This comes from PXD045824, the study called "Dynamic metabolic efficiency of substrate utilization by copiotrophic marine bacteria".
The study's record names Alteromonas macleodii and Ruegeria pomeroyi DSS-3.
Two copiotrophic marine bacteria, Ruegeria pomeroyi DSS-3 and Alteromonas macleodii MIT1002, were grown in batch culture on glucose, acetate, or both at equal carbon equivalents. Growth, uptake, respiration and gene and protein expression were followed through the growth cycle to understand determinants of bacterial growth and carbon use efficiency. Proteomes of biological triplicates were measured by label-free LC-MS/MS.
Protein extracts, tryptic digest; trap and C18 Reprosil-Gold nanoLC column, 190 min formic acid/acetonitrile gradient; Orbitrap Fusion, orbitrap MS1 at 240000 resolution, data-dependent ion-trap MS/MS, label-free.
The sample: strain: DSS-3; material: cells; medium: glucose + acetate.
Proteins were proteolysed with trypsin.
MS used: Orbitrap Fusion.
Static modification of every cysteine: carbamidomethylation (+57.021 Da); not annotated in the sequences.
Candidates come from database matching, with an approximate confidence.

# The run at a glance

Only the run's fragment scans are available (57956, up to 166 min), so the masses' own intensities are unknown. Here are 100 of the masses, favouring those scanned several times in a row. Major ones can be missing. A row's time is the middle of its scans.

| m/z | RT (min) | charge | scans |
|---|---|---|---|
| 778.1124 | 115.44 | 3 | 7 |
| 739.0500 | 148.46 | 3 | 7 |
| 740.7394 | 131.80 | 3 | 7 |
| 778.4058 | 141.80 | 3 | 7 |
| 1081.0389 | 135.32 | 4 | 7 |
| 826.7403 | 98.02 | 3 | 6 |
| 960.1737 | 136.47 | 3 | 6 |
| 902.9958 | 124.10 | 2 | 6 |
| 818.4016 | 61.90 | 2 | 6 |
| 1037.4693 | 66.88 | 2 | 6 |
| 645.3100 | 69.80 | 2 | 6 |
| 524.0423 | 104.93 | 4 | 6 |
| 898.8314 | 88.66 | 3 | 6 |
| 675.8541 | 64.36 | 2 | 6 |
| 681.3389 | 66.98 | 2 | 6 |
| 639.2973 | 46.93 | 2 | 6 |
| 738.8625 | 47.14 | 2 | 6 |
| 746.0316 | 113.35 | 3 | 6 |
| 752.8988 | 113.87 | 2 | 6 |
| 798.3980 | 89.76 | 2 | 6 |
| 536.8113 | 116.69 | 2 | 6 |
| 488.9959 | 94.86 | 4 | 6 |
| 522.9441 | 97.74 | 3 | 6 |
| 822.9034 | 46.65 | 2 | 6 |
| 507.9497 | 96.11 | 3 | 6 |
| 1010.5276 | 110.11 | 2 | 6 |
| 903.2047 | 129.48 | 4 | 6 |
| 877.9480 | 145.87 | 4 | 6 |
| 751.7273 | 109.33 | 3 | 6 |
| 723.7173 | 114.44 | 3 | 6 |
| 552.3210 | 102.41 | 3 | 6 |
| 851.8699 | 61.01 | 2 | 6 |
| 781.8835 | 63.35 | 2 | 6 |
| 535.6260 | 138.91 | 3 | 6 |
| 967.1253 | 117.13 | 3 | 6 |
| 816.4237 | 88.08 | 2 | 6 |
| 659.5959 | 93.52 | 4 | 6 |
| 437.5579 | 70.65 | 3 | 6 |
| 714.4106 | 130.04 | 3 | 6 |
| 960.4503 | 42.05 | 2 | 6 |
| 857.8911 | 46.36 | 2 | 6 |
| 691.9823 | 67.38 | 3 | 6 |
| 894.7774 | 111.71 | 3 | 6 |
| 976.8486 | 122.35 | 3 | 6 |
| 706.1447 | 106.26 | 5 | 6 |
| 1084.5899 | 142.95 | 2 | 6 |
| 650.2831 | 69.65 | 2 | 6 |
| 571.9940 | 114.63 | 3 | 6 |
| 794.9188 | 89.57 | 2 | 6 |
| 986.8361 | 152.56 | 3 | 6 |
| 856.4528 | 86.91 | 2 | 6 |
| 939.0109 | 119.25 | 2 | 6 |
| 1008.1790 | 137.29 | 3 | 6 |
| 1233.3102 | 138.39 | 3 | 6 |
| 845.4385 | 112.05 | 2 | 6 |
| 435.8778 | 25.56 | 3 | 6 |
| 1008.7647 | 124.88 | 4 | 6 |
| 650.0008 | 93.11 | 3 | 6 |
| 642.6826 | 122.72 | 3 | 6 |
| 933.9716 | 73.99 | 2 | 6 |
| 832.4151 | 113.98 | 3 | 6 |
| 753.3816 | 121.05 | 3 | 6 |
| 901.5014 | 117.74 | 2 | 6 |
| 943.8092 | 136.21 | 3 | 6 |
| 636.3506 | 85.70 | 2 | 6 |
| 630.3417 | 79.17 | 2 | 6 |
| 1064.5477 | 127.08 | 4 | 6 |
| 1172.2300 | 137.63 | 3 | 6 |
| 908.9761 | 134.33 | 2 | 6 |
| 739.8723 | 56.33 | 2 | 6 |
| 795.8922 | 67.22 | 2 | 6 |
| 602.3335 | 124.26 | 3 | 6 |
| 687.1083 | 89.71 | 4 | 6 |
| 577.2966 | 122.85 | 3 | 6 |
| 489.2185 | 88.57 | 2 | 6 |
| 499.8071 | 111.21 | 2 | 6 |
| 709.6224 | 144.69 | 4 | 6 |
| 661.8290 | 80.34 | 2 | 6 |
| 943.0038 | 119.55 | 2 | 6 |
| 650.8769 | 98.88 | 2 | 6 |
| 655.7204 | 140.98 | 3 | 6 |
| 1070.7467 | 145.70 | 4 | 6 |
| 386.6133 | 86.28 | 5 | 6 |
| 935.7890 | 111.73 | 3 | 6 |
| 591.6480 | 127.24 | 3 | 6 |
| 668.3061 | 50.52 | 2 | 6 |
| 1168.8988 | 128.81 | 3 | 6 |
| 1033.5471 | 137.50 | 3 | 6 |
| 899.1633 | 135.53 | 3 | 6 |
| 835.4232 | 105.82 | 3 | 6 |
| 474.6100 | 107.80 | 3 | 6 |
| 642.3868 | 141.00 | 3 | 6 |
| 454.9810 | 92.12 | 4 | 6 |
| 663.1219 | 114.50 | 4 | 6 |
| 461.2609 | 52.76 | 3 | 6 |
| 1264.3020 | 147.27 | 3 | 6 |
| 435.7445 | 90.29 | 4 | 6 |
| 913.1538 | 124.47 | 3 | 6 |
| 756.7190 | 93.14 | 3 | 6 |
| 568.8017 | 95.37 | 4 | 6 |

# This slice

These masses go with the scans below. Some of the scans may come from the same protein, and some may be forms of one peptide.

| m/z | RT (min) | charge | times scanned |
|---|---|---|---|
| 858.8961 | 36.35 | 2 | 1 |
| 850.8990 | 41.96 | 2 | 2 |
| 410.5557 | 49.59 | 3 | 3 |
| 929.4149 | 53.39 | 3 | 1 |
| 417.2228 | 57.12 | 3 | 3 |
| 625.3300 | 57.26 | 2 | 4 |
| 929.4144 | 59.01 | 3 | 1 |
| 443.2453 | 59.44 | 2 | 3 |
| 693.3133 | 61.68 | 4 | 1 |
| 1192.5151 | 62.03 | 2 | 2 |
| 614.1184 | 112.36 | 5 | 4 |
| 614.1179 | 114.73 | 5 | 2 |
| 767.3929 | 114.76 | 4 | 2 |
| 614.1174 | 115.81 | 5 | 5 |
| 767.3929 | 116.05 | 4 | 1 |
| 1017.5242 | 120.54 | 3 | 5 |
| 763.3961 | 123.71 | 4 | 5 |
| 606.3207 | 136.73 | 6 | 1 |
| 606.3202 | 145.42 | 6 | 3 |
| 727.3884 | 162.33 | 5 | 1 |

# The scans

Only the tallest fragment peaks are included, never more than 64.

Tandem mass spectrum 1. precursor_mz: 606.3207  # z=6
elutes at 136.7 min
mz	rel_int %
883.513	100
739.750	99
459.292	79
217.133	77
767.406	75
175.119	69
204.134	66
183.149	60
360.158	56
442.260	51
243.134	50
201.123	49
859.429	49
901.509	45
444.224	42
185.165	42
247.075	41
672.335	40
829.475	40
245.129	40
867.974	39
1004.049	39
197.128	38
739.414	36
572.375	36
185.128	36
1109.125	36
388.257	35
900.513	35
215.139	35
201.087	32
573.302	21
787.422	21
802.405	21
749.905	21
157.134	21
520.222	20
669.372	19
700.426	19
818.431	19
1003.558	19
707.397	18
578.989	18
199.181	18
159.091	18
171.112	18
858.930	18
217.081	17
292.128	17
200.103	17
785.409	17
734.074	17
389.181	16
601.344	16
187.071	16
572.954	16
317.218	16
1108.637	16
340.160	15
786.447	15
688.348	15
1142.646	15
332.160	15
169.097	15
Leading candidate: ADIKPGNAMPFSGMPIGTIVHNIEMKPGKGGQIAR
Reliability: 0.90
Identified fragments: 175.119 y1 | 187.071 b2 | 292.128 FSG internal | 332.160 PFS internal | 340.160 PGNA internal | 389.181 PFSG internal | 442.260 y9^2 | 520.222 PFSGM internal | 578.989 y16^3 | 601.344 y6 | 669.372 y19^3 | 739.414 y21^3 | 749.905 y14^2 | 767.406 b8 | 786.447 y8 | 818.431 y15^2 | 867.974 y16^2 | 883.513 y9 | 1003.558 y19^2 | 1108.637 y21^2 | 1142.646 y11
Looks chimeric with: MDLIAQLEAEQIAALGK, charge 3, m/z 605.33; its peaks: 204.134 y2 | 247.075 b2 | 317.218 y3 | 360.158 b3 | 388.257 y4 | 459.292 y5 | 572.375 y6 | 672.335 b6 | 829.475 y8 | 900.513 y9

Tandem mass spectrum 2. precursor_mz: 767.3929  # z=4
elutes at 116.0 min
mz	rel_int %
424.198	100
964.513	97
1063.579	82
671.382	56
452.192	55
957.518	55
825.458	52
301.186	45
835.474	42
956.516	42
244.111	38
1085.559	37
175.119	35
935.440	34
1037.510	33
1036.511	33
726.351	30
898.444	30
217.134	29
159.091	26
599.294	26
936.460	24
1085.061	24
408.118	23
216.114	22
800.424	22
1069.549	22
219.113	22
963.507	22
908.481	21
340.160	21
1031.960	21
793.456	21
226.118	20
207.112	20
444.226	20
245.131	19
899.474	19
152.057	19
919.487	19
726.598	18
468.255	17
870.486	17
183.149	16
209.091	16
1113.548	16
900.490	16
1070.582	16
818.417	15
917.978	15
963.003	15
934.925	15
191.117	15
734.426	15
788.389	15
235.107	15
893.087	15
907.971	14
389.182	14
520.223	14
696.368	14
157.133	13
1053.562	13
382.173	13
Leading candidate: ADIKPGNAMPFSGMPIGTIVHNIEM[Oxidation]KPGK
Reliability: 0.90
Identified fragments: 301.186 y3 | 696.368 b7 | 793.456 y15-CH4SO^2 | 800.424 y7-H2O | 825.458 y15^2 | 898.444 b9 | 919.487 y17^2 | 963.003 y18^2 | 963.507 y18^2 iso1 | 1069.549 y9 | 1085.061 y20^2 | 1085.559 y20^2 iso1

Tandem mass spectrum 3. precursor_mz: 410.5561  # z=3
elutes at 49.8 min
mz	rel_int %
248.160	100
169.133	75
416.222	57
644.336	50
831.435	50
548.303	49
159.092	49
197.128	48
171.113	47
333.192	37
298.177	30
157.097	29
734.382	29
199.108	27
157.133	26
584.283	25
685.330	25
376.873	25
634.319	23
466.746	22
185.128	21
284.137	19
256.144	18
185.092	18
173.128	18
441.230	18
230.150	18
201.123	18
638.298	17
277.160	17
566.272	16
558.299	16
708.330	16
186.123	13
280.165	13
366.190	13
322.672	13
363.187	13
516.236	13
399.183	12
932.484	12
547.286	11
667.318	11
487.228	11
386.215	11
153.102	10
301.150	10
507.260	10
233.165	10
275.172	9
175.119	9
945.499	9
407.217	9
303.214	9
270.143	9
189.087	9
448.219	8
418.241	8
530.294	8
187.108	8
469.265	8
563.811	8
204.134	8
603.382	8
Leading candidate: TPVTPWGKDTK
Reliability: 0.99
Identified fragments: 159.092 imm W | 171.113 a2 | 199.108 b2 | 230.150 y2-H2O | 248.160 y2 | 280.165 b3-H2O | 298.177 b3 | 301.150 GKD internal | 363.187 y3 | 376.873 y10^3 | 407.217 y7-H2O^2 | 416.222 y7^2 | 466.746 y8^2 | 487.228 WGKD internal | 530.294 y5-H2O | 548.303 y5 | 584.283 PWGKD internal | 685.330 PWGKDT internal | 734.382 y6 | 831.435 y7 | 932.484 y8

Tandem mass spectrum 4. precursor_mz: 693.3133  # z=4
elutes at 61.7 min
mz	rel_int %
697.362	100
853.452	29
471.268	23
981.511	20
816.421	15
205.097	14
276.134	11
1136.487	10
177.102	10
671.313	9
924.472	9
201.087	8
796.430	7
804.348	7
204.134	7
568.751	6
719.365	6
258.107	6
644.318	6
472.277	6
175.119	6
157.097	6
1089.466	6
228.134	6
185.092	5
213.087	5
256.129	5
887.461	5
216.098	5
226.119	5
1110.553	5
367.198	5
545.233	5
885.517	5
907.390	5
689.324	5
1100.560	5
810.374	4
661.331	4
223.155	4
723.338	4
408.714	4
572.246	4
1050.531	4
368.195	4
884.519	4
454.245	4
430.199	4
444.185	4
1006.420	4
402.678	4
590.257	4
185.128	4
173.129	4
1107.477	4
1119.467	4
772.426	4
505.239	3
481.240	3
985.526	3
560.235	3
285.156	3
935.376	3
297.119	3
Leading candidate: MVRQECMATVGAVSNPDNSNQNYGK
Reliability: 0.90
Identified fragments: 204.134 y2 | 367.198 y3 | 402.678 b6^2 | 481.240 y4 | 545.233 b9-H2O^2 | 560.235 y10-NH3^2 | 568.751 y10^2 | 644.318 b5 | 723.338 y6 | 804.348 b6 | 810.374 y7 | 907.390 y8-NH3 | 935.376 b7 | 1006.420 b8 | 1089.466 b9-H2O | 1107.477 b9 | 1119.467 y10-NH3 | 1136.487 y10
Looks chimeric with: GFAEGAGVPEPQAR, charge 2, m/z 693.34; its peaks: 175.119 y1 | 205.097 b2 | 276.134 b3 | 471.268 y4 | 590.257 b7 | 689.324 b8 | 697.362 y6 | 796.430 y7 | 853.452 y8 | 981.511 y10 | 1110.553 y11

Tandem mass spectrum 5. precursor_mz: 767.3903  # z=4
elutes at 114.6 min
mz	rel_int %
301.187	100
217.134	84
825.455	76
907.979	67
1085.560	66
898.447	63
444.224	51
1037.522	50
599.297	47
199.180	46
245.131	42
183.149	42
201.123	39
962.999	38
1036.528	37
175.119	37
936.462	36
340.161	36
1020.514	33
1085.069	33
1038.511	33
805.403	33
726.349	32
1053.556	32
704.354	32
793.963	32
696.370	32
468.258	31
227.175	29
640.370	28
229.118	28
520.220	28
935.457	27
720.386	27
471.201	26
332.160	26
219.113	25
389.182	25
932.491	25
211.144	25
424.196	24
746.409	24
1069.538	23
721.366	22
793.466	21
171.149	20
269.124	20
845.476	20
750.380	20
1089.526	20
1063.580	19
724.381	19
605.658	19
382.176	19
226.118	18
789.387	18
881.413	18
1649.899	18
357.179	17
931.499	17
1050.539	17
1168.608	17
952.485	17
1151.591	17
Same precursor as scan 2. The peaks in common include that scan's b7, b9, y3, y9, y15^2, y18^2 and y20^2.
Leading candidate: ADIKPGNAMPFSGMPIGTIVHNIEM[Oxidation]KPGK
Reliability: 0.90
Identified fragments: 269.124 PGN internal | 301.187 y3 | 332.160 PFS internal | 340.161 PGNA internal | 357.179 NIE internal | 389.182 PFSG internal | 471.201 PGNAM internal | 520.220 PFSGM internal | 696.370 b7 | 720.386 y13^2 | 750.380 b22^3 | 805.403 b16-H2O^2 | 825.455 y15^2 | 881.413 b9-NH3 | 898.447 b9 | 932.491 y8 | 962.999 y18^2 | 1036.528 y19^2 | 1069.538 y9 | 1085.069 y20^2 | 1151.591 y10-NH3 | 1168.608 y10 | 1649.899 y15

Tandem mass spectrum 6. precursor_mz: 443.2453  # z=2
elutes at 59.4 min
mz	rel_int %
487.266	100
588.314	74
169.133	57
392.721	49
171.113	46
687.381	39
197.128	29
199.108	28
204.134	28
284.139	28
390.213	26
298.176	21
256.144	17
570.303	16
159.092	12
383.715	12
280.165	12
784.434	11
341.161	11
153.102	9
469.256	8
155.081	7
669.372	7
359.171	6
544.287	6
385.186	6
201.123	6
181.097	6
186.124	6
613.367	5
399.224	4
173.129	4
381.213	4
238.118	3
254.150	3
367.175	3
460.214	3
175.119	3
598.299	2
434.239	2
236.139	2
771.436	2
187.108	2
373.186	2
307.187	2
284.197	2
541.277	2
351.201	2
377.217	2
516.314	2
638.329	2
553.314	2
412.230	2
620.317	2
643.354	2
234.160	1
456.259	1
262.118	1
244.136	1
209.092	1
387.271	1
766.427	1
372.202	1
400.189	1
Against scan 3, the neutral mass is about 344.17 Da lighter. Recurring here: scan 3's b2 and b3. Moved by the same mass, divided by the ion's charge: that scan's y5 to 204.134 (y2 here), y6 to 390.213 (y3 here), y7 to 487.266 (y4 here), y7^2 to 244.136 (y4^2 here), y8 to 588.314 (y5 here).
Leading candidate: TPVTPWGK
Reliability: 0.99
Identified fragments: 159.092 imm W | 169.133 PV-CO internal | 171.113 a2 | 173.129 VT-CO internal | 181.097 b2-H2O | 186.124 y2-H2O | 187.108 y2-NH3 | 197.128 PV internal | 199.108 b2 | 201.123 VT internal | 204.134 y2 | 244.136 y4^2 | 256.144 PW-CO internal | 280.165 b3-H2O | 284.139 PW internal | 298.176 b3 | 341.161 PWG internal | 367.175 TPW-H2O internal | 372.202 y3-H2O | 373.186 y3-NH3 | 381.213 b4-H2O | 383.715 y7-H2O^2 | 385.186 TPW internal | 390.213 y3 | 392.721 y7^2 | 399.224 b4 | 434.239 p-H2O^2 | 469.256 y4-H2O | 487.266 y4 | 570.303 y5-H2O | 588.314 y5 | 638.329 PVTPWG internal | 669.372 y6-H2O | 687.381 y6 | 766.427 y7-H2O | 784.434 y7

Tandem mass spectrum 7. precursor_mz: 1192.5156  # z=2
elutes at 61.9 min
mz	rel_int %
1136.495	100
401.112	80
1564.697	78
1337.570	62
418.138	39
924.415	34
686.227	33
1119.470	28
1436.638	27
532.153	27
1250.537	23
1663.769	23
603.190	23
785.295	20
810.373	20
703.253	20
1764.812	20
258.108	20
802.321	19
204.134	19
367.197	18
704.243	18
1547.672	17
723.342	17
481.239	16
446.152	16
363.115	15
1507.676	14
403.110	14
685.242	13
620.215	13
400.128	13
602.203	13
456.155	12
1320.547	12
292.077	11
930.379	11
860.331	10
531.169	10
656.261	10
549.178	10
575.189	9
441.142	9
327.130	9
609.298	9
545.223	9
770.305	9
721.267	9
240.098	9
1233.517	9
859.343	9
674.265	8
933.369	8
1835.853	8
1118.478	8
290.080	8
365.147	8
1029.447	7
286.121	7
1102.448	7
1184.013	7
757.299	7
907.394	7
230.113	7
Against scan 4, this peptide measures about 386.21 Da lighter. The peaks in common include scan 4's y2, y3, y4, y6, y7 and y10. Shifted by that mass: scan 4's b5 to 258.108 (b2 here), b6 to 418.138 (b3 here), b7 to 549.178 (b4 here), b8 to 620.215 (b5 here), b9 to 721.267 (b6 here).
Leading candidate: QECMATVGAVSNPDNSNQNYGK
Reliability: 0.99
Identified fragments: 204.134 y2 | 230.113 a2 | 240.098 b2-H2O | 258.108 b2 | 290.080 EC internal | 292.077 CM internal | 327.130 NPD internal | 363.115 CMA internal | 367.197 y3 | 400.128 b3-H2O | 401.112 b3-NH3 | 418.138 b3 | 481.239 y4 | 531.169 b4-H2O | 532.153 b4-NH3 | 549.178 b4 | 602.203 b5-H2O | 603.190 b5-NH3 | 609.298 y5 | 620.215 b5 | 656.261 PDNSNQ internal | 703.253 b6-H2O | 704.243 b6-NH3 | 721.267 b6 | 723.342 y6 | 802.321 b7-H2O | 810.373 y7 | 859.343 b8-H2O | 860.331 b8-NH3 | 907.394 y8-NH3 | 924.415 y8 | 930.379 b9-H2O | 1029.447 b10-H2O | 1118.478 y10-H2O | 1119.470 y10-NH3 | 1136.495 y10 | 1233.517 y11-NH3 | 1250.537 y11 | 1320.547 y12-NH3 | 1337.570 y12 | 1436.638 y13 | 1507.676 y14 | 1547.672 y15-NH3 | 1564.697 y15 | 1663.769 y16 | 1764.812 y17 | 1835.853 y18

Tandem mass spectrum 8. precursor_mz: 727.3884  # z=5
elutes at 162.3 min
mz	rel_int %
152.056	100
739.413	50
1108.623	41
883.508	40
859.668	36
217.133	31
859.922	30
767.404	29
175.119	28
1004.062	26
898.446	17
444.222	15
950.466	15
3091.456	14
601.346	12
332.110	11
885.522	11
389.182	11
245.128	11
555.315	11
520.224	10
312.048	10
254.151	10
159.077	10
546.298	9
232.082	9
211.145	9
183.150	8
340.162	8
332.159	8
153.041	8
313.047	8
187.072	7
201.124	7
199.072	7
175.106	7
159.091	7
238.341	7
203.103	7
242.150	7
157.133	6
The same neutral mass as scan 1, at another charge, but 26 min later. Shared peaks include that scan's b2, b8, y1, y6, y9, y21^2 and y21^3.
Leading candidate: ADIKPGNAMPFSGMPIGTIVHNIEMKPGKGGQIAR
Reliability: 0.60
Identified fragments: 159.077 a2 | 175.119 y1 | 187.072 b2 | 254.151 b5-H2O^2 | 332.159 PFS internal | 340.162 PGNA internal | 389.182 PFSG internal | 520.224 PFSGM internal | 601.346 y6 | 739.413 y21^3 | 767.404 b8 | 883.508 y9 | 898.446 b9 | 1108.623 y21^2

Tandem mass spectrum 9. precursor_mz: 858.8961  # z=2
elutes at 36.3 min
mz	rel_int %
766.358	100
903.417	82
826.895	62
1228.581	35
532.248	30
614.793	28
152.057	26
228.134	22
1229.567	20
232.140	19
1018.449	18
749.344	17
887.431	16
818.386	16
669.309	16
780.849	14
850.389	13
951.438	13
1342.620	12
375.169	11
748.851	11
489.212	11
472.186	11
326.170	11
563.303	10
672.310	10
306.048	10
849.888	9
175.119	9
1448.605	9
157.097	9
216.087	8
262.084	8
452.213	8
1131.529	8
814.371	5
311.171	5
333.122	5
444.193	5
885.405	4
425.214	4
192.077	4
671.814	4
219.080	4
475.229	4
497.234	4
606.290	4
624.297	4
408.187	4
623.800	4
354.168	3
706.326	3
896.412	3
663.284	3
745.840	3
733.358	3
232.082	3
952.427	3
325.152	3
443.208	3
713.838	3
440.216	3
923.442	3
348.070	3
Leading candidate: GVAM[Oxidation]NPIDHPHGGGEGR
Reliability: 0.99
Identified fragments: 157.097 b2 | 175.119 y1 | 219.080 AM[Oxidation] internal | 228.134 b3 | 232.140 y2 | 262.084 M[Oxidation]N internal | 311.171 b4-CH4SO | 326.170 PID internal | 333.122 AM[Oxidation]N internal | 375.169 b4 | 425.214 b5-CH4SO | 440.216 NPID internal | 443.208 y9-H2O^2 | 452.213 y9^2 | 472.186 b5-NH3 | 475.229 y5 | 489.212 b5 | 532.248 y6 | 614.793 y12^2 | 669.309 y7 | 671.814 y13^2 | 748.851 y15-CH4SO^2 | 766.358 y8 | 780.849 y15^2 | 814.371 b8 | 826.895 p-CH4SO^2 | 849.888 p-H2O^2 | 850.389 p-NH3^2 | 885.405 y9-H2O | 887.431 b9-CH4SO | 903.417 y9 | 923.442 a9 | 951.438 b9 | 1018.449 y10 | 1131.529 y11 | 1228.581 y12 | 1342.620 y13

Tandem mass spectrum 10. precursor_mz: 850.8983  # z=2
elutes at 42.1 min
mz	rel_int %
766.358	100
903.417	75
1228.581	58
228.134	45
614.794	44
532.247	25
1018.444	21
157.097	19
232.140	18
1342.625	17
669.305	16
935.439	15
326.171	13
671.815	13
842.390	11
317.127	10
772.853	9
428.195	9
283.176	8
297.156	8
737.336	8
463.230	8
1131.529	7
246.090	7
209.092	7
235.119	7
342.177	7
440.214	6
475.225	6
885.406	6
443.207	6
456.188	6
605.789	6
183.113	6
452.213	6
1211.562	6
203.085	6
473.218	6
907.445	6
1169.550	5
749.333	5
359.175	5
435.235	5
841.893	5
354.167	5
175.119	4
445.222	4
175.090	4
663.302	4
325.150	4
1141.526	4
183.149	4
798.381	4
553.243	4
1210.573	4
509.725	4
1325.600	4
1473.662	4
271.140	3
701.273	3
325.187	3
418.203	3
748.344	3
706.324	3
Against scan 9, the neutral mass is about 16.00 Da lighter. The peaks in common include that scan's y9, y9^2, y10, y11, y12, y12^2, y13 and y13^2. Moved by the same mass, divided by the ion's charge: that scan's b4 to 359.175, b5 to 473.218, b8 to 798.381, b9 to 935.439, y15^2 to 772.853.
Leading candidate: GVAMNPIDHPHGGGEGR
Reliability: 0.99
Identified fragments: 157.097 b2 | 175.090 AM-CO internal | 175.119 y1 | 203.085 AM internal | 228.134 b3 | 232.140 y2 | 235.119 HP internal | 246.090 MN internal | 317.127 AMN internal | 325.187 NPI internal | 326.171 PID internal | 359.175 b4 | 418.203 y4 | 440.214 NPID internal | 443.207 y9-H2O^2 | 445.222 a5 | 452.213 y9^2 | 456.188 b5-NH3 | 463.230 PIDH internal | 473.218 b5 | 475.225 y5 | 509.725 y10^2 | 532.247 y6 | 553.243 b6-NH3 | 605.789 y12-H2O^2 | 614.794 y12^2 | 663.302 y13-NH3^2 | 669.305 y7 | 671.815 y13^2 | 737.336 y14^2 | 748.344 y8-H2O | 749.333 y8-NH3 | 766.358 y8 | 772.853 y15^2 | 798.381 b8 | 841.893 p-H2O^2 | 842.390 p-NH3^2 | 885.406 y9-H2O | 903.417 y9 | 907.445 a9 | 935.439 b9 | 1018.444 y10 | 1131.529 y11 | 1169.550 b11 | 1210.573 y12-H2O | 1211.562 y12-NH3 | 1228.581 y12 | 1325.600 y13-NH3 | 1342.625 y13 | 1473.662 y14

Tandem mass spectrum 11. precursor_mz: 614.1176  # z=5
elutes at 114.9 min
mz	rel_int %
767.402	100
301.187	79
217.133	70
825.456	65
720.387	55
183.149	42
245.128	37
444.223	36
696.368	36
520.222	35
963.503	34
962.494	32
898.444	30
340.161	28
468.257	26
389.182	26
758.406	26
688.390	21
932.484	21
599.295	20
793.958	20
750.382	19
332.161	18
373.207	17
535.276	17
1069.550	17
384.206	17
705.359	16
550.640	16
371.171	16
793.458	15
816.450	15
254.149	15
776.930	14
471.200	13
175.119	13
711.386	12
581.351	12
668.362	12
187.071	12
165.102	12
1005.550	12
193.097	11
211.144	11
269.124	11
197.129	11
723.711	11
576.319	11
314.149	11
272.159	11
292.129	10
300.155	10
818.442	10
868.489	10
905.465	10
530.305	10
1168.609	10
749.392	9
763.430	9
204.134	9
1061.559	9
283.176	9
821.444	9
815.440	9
Same neutral mass as scan 2, in a different charge state. The peaks in common include scan 2's b7, b9, y3, y9 and y15^2.
Leading candidate: ADIKPGNAMPFSGMPIGTIVHNIEM[Oxidation]KPGK
Reliability: 0.99
Identified fragments: 183.149 PI-CO internal | 187.071 b2 | 204.134 y2 | 211.144 PI internal | 217.133 PF-CO internal | 245.128 PF internal | 254.149 b5-H2O^2 | 269.124 PGN internal | 272.159 a3 | 283.176 y3-H2O | 292.129 FSG internal | 300.155 b3 | 301.187 y3 | 314.149 PFS-H2O internal | 332.161 PFS internal | 340.161 PGNA internal | 384.206 b8^2 | 389.182 PFSG internal | 471.200 PGNAM internal | 520.222 PFSGM internal | 535.276 y9^2 | 550.640 y15^3 | 576.319 y5 | 688.390 y13-CH4SO^2 | 696.368 b7 | 705.359 y6 | 711.386 y13-H2O^2 | 720.387 y13^2 | 723.711 y20^3 | 749.392 b8-H2O | 750.382 b22^3 | 767.402 b8 | 776.930 y14^2 | 793.458 y15-CH4SO^2 | 793.958 y15-CH4SO^2 iso1 | 816.450 y15-H2O^2 | 818.442 y7 | 825.456 y15^2 | 868.489 y8-CH4SO | 898.444 b9 | 932.484 y8 | 1005.550 y9-CH4SO | 1069.550 y9 | 1168.609 y10

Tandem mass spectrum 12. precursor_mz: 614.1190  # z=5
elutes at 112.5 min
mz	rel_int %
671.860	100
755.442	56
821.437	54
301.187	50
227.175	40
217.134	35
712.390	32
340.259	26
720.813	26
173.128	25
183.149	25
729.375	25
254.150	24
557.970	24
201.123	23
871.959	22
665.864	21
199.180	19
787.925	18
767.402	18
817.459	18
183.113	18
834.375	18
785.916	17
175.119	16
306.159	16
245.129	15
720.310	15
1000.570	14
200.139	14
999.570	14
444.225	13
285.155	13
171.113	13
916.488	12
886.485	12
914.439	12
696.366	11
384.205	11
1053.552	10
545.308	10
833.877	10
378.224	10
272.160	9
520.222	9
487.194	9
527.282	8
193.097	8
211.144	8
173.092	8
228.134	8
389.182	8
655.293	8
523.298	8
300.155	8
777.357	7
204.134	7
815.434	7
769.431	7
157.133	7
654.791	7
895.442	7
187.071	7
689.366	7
The same precursor as scan 11, but 2 min earlier. A modification may sit on another residue here, which would move the fragments between the two sites. Shared peaks include scan 11's b2, b3, b7, b8, b8^2, y2 and y3.
Leading candidate: ADIKPGNAM[Oxidation]PFSGMPIGTIVHNIEMKPGK
Reliability: 0.85
Identified fragments: 187.071 b2 | 204.134 y2 | 254.150 b5-H2O^2 | 272.160 a3 | 300.155 b3 | 301.187 y3 | 384.205 b8^2 | 389.182 EMK internal | 487.194 PGNAM[Oxidation] internal | 520.222 PFSGM internal | 527.282 y9^2 | 545.308 y15^3 | 689.366 y6 | 696.366 b7 | 712.390 y13^2 | 767.402 b8 | 817.459 y15^2 | 914.439 b9 | 916.488 y8 | 1053.552 y9

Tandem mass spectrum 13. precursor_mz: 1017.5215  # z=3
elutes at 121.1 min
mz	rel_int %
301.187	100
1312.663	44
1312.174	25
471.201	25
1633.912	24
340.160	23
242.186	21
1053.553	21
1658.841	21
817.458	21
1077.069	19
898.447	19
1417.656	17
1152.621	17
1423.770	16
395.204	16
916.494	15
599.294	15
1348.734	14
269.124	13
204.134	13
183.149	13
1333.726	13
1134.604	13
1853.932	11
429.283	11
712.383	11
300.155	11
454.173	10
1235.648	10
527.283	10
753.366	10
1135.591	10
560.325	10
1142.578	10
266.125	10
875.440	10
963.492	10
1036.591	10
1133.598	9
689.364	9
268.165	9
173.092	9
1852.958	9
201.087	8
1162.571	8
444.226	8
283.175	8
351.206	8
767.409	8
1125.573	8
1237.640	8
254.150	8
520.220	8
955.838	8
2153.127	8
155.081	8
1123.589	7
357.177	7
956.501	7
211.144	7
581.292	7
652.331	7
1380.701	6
Compared with scan 5, this peptide measures about 15.99 Da lighter. Recurring here: that scan's b9 and y3. Moved by the same mass, divided by the ion's charge: scan 5's y8 to 916.494, y9 to 1053.553, y10 to 1152.621, y13^2 to 712.383, y15 to 1633.912.
Leading candidate: ADIKPGNAMPFSGMPIGTIVHNIEMKPGK
Reliability: 0.99
Identified fragments: 155.081 PG internal | 183.149 PI-CO internal | 204.134 y2 | 211.144 PI internal | 242.186 IK internal | 254.150 b5-H2O^2 | 268.165 PIG internal | 269.124 PGN internal | 283.175 y3-H2O | 300.155 b3 | 301.187 y3 | 340.160 PGNA internal | 357.177 NIE internal | 429.283 y4 | 471.201 PGNAM internal | 520.220 PFSGM internal | 527.283 y9^2 | 560.325 y5 | 689.364 y6 | 712.383 y13^2 | 767.409 b8 | 817.458 y15^2 | 898.447 b9 | 916.494 y8 | 1053.553 y9 | 1077.069 y20^2 | 1133.598 y21-H2O^2 | 1134.604 y10-H2O | 1135.591 y10-NH3 | 1142.578 b11 | 1152.621 y10 | 1312.174 y25^2 | 1348.734 y12-H2O | 1417.656 b14 | 1423.770 y13 | 1633.912 y15 | 2153.127 y20

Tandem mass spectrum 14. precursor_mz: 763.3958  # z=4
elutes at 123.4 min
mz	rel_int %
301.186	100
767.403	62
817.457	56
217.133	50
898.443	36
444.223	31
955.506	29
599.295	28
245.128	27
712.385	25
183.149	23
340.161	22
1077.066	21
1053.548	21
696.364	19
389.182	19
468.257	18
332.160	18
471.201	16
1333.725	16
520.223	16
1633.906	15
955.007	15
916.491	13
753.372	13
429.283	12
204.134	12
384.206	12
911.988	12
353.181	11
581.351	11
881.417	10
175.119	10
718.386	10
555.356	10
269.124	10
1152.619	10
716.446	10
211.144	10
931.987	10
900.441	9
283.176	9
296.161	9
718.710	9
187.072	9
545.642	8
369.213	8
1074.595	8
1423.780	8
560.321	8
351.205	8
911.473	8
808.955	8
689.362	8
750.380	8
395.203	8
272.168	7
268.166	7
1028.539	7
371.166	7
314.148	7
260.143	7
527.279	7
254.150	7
The same neutral mass as scan 13, in a different charge state, but 2 min later. Shared peaks include scan 13's y9, y9^2, y10, y13, y13^2, y15, y15^2 and y20^2.
Leading candidate: ADIKPGNAMPFSGMPIGTIVHNIEMKPGK
Reliability: 0.99
Identified fragments: 183.149 PI-CO internal | 187.072 b2 | 204.134 y2 | 211.144 PI internal | 217.133 PF-CO internal | 245.128 PF internal | 254.150 b5-H2O^2 | 260.143 MK internal | 268.166 PIG internal | 269.124 PGN internal | 283.176 y3-H2O | 301.186 y3 | 314.148 PFS-H2O internal | 332.160 PFS internal | 340.161 PGNA internal | 369.213 PIGT internal | 384.206 b8^2 | 389.182 PFSG internal | 429.283 y4 | 471.201 PGNAM internal | 520.223 PFSGM internal | 527.279 y9^2 | 560.321 y5 | 689.362 y6 | 696.364 b7 | 712.385 y13^2 | 718.386 y20^3 | 750.380 b22^3 | 767.403 b8 | 817.457 y15^2 | 881.417 b9-NH3 | 898.443 b9 | 916.491 y8 | 955.007 y18^2 | 955.506 y27^3 | 1028.539 y19^2 | 1053.548 y9 | 1077.066 y20^2 | 1152.619 y10 | 1423.780 y13 | 1633.906 y15

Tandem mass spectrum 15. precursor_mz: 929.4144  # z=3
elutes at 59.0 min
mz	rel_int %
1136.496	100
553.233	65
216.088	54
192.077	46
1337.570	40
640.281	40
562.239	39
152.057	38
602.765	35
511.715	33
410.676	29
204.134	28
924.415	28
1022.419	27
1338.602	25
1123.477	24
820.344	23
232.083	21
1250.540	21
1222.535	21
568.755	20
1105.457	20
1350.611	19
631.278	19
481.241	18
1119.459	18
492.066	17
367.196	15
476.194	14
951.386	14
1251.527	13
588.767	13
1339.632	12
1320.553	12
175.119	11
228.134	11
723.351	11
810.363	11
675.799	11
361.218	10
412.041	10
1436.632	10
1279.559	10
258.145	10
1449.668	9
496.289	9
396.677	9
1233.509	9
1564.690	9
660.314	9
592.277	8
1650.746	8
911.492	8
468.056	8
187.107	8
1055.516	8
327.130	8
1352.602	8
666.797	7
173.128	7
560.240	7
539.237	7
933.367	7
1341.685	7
Against scan 4, this peptide measures about 16.00 Da heavier. The peaks in common include that scan's y2, y3, y4, y6, y7, y10 and y10^2. Shifted by that mass, divided by the ion's charge: scan 4's b5 to 660.314, b6 to 820.344, b6^2 to 410.676, b7 to 951.386, b8 to 1022.419.
Leading candidate: M[Oxidation]VRQECMATVGAVSNPDNSNQNYGK
Reliability: 0.99
Identified fragments: 187.107 y2-NH3 | 204.134 y2 | 228.134 VGA internal | 258.145 TVG internal | 327.130 NPD internal | 367.196 y3 | 410.676 b6^2 | 476.194 b7^2 | 481.241 y4 | 511.715 b8^2 | 553.233 b9-H2O^2 | 560.240 y10-NH3^2 | 562.239 b9^2 | 568.755 y10^2 | 592.277 y5-NH3 | 602.765 b10-H2O^2 | 631.278 b11-H2O^2 | 640.281 b11^2 | 660.314 b5 | 666.797 b12-H2O^2 | 675.799 b12^2 | 723.351 y6 | 810.363 y7 | 820.344 b6 | 924.415 y8 | 933.367 b7-H2O | 951.386 b7 | 1022.419 b8 | 1105.457 b9-H2O | 1119.459 y10-NH3 | 1123.477 b9 | 1136.496 y10 | 1222.535 b10 | 1233.509 y11-NH3 | 1250.540 y11 | 1279.559 b11 | 1320.553 b24^2 | 1337.570 y12 | 1350.611 b12 | 1436.632 y13 | 1449.668 b13 | 1564.690 y15 | 1650.746 b15

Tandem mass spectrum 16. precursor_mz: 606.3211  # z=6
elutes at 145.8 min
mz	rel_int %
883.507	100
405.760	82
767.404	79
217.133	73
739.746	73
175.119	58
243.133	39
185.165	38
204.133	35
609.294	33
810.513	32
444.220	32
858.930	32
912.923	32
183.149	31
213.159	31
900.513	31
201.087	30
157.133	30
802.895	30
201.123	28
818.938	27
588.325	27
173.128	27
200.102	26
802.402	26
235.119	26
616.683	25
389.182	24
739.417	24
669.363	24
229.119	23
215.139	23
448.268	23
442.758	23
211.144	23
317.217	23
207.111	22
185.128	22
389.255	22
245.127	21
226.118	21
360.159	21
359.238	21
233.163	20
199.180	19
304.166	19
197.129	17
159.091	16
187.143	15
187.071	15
Same precursor as scan 1, but 9 min later. Recurring here: that scan's b2, b8, y1, y9, y19^3 and y21^3.
Leading candidate: ADIKPGNAMPFSGMPIGTIVHNIEMKPGKGGQIAR
Reliability: 0.60
Identified fragments: 175.119 y1 | 187.071 b2 | 359.238 y3 | 389.182 EMK internal | 616.683 y17^3 | 669.363 y19^3 | 739.417 y21^3 | 767.404 b8 | 883.507 y9

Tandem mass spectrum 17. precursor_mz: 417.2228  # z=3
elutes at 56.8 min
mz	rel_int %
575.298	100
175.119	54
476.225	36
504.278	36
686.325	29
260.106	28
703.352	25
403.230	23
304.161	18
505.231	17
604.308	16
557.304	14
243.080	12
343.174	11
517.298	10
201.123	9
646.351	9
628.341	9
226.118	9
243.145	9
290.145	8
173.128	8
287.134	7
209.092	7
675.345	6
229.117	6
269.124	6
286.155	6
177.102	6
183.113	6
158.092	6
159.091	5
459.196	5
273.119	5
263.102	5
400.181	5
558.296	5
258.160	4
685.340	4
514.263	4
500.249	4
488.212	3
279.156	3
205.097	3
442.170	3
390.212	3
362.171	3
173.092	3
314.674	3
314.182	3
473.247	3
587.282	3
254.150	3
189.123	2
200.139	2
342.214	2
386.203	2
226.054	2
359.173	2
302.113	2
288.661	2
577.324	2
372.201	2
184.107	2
Leading candidate: NKFDVAATVER
Reliability: 0.99
Identified fragments: 158.092 y1-NH3 | 173.092 AT internal | 173.128 TV-CO internal | 175.119 y1 | 183.113 TV-H2O internal | 201.123 TV internal | 226.118 b2-NH3 | 229.117 VE internal | 243.145 b2 | 263.102 FD internal | 279.156 y5-H2O^2 | 287.134 y2-NH3 | 304.161 y2 | 314.674 y6-H2O^2 | 362.171 FDV internal | 372.201 b3-H2O | 386.203 y3-NH3 | 390.212 b3 | 403.230 y3 | 488.212 b4-NH3 | 504.278 y4 | 557.304 y5-H2O | 587.282 b5-NH3 | 604.308 b5 | 628.341 y6-H2O | 646.351 y6 | 675.345 b6

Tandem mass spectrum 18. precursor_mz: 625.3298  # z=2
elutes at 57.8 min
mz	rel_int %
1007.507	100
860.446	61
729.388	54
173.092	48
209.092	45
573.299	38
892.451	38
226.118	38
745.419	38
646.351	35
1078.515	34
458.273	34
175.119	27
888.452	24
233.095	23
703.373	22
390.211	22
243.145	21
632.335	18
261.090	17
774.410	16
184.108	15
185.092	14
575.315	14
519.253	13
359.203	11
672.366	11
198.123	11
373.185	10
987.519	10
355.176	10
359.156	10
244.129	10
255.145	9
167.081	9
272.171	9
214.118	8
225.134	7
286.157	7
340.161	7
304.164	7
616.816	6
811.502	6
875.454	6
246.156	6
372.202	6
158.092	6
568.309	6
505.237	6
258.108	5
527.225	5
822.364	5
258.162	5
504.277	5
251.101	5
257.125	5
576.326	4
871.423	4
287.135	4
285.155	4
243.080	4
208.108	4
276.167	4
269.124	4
Same neutral mass as scan 17, in a different charge state. The peaks in common include scan 17's b2, b3, y1, y2, y4 and y6.
Leading candidate: NKFDVAATVER
Reliability: 0.99
Identified fragments: 158.092 y1-NH3 | 175.119 y1 | 225.134 b2-H2O | 226.118 b2-NH3 | 243.145 b2 | 287.135 y2-NH3 | 304.164 y2 | 372.202 b3-H2O | 373.185 b3-NH3 | 390.211 b3 | 504.277 y4 | 505.237 b4 | 568.309 y10^2 | 575.315 y5 | 616.816 p-NH3^2 | 646.351 y6 | 745.419 y7 | 860.446 y8 | 1007.507 y9
Looks chimeric with: TAADYGVDVSPR, charge 2, m/z 625.80; its peaks: 173.092 b2 | 244.129 b3 | 272.171 y2 | 359.156 b4 | 359.203 y3 | 458.273 y4 | 573.299 y5 | 672.366 y6 | 729.388 y7 | 892.451 y8 | 1078.515 y10

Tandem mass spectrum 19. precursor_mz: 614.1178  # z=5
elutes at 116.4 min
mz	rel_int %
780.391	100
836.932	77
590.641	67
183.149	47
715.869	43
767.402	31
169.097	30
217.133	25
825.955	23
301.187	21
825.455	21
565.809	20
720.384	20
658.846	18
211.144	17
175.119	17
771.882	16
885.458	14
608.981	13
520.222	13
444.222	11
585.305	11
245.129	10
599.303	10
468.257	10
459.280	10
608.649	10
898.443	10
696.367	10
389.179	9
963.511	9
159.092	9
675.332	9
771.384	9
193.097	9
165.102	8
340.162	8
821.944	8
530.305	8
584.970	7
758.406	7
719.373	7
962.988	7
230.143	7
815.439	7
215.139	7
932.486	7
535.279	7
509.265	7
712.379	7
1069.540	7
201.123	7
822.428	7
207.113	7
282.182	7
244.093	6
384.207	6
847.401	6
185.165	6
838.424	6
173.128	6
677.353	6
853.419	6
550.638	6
Same precursor as scan 11, but 2 min later. Recurring here: scan 11's b9, y3, y8, y9, y9^2, y13^2, y15^2 and y15^3.
Leading candidate: ADIKPGNAMPFSGMPIGTIVHNIEM[Oxidation]KPGK
Reliability: 0.90
Identified fragments: 301.187 y3 | 384.207 b8^2 | 535.279 y9^2 | 550.638 y15^3 | 696.367 b7 | 720.384 y13^2 | 767.402 b8 | 825.455 y15^2 | 825.955 y15^2 iso1 | 898.443 b9 | 932.486 y8 | 1069.540 y9

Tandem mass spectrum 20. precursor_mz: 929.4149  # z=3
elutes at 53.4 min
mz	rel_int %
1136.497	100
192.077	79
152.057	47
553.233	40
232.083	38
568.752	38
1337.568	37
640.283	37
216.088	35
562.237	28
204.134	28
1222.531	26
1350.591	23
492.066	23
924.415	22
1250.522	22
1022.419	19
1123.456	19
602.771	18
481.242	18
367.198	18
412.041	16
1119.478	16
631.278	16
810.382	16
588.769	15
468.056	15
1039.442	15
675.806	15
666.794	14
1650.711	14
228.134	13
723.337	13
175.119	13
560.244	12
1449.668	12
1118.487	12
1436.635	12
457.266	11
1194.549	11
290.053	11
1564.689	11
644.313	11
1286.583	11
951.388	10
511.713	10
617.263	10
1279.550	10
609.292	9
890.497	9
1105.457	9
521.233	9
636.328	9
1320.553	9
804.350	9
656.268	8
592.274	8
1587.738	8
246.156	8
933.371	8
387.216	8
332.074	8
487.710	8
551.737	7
Same precursor as scan 15, but 6 min earlier. A modification may sit on another residue here, which would move the fragments between the two sites. Shared peaks include that scan's y7, y8, y10, y10^2, y11, y12, y13 and y15.
Leading candidate: MVRQECM[Oxidation]ATVGAVSNPDNSNQNYGK
Reliability: 0.99
Identified fragments: 204.134 y2 | 228.134 VGA internal | 367.198 y3 | 387.216 b3 | 481.242 y4 | 511.713 b8^2 | 553.233 b9-H2O^2 | 560.244 y10-NH3^2 | 562.237 b9^2 | 568.752 y10^2 | 592.274 y5-NH3 | 602.771 b10-H2O^2 | 609.292 y5 | 617.263 y11-NH3^2 | 631.278 b11-H2O^2 | 640.283 b11^2 | 644.313 b5 | 666.794 b12-H2O^2 | 675.806 b12^2 | 723.337 y6 | 804.350 b6 | 810.382 y7 | 924.415 y8 | 933.371 b7-H2O | 951.388 b7 | 1022.419 b8 | 1039.442 y9 | 1105.457 b9-H2O | 1118.487 y10-H2O | 1119.478 y10-NH3 | 1123.456 b9 | 1136.497 y10 | 1222.531 b10 | 1250.522 y11 | 1279.550 b11 | 1320.553 b24^2 | 1337.568 y12 | 1350.591 b12 | 1436.635 y13 | 1449.668 b13 | 1564.689 y15 | 1650.711 b15

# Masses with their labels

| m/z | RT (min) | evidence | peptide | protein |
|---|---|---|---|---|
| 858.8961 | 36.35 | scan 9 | GVAM[Oxidation]NPIDHPHGGGEGR | rplB |
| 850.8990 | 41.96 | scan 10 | GVAMNPIDHPHGGGEGR | rplB |
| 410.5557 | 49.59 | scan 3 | TPVTPWGKDTK | rplB |
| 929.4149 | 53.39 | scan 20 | MVRQECM[Oxidation]ATVGAVSNPDNSNQNYGK | rplB |
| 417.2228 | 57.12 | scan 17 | NKFDVAATVER | rplB |
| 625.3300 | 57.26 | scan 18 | NKFDVAATVER | rplB |
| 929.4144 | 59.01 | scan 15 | M[Oxidation]VRQECMATVGAVSNPDNSNQNYGK | rplB |
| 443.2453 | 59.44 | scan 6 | TPVTPWGK | rplB |
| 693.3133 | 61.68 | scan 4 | MVRQECMATVGAVSNPDNSNQNYGK | rplB |
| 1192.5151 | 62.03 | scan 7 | QECMATVGAVSNPDNSNQNYGK | rplB |
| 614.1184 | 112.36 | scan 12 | ADIKPGNAM[Oxidation]PFSGMPIGTIVHNIEMKPGK | rplB |
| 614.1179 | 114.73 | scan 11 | ADIKPGNAMPFSGMPIGTIVHNIEM[Oxidation]KPGK | rplB |
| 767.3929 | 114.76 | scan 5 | ADIKPGNAMPFSGMPIGTIVHNIEM[Oxidation]KPGK | rplB |
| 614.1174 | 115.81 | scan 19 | ADIKPGNAMPFSGMPIGTIVHNIEM[Oxidation]KPGK | rplB |
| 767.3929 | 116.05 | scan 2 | ADIKPGNAMPFSGMPIGTIVHNIEM[Oxidation]KPGK | rplB |
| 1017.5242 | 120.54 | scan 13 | ADIKPGNAMPFSGMPIGTIVHNIEMKPGK | rplB |
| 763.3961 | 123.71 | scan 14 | ADIKPGNAMPFSGMPIGTIVHNIEMKPGK | rplB |
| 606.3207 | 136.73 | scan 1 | ADIKPGNAMPFSGMPIGTIVHNIEMKPGKGGQIAR | rplB |
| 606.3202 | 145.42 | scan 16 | ADIKPGNAMPFSGMPIGTIVHNIEMKPGKGGQIAR (uncertain) | rplB, if the peptide is right |
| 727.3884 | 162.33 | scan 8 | ADIKPGNAMPFSGMPIGTIVHNIEMKPGKGGQIAR (uncertain) | rplB, if the peptide is right |

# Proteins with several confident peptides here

- Scans 1, 2, 3, 4, 5, 6, 7, 9, 10, 11, 12, 13, 14, 15, 17, 18, 19 and 20: 8 peptides of Large ribosomal subunit protein uL2 (rplB, Q5LW59). These scans cover residues 70-80, 122-156, 183-207, 222-238 and 244-254 of its 280 residues. Scans 8 and 16 may belong here too.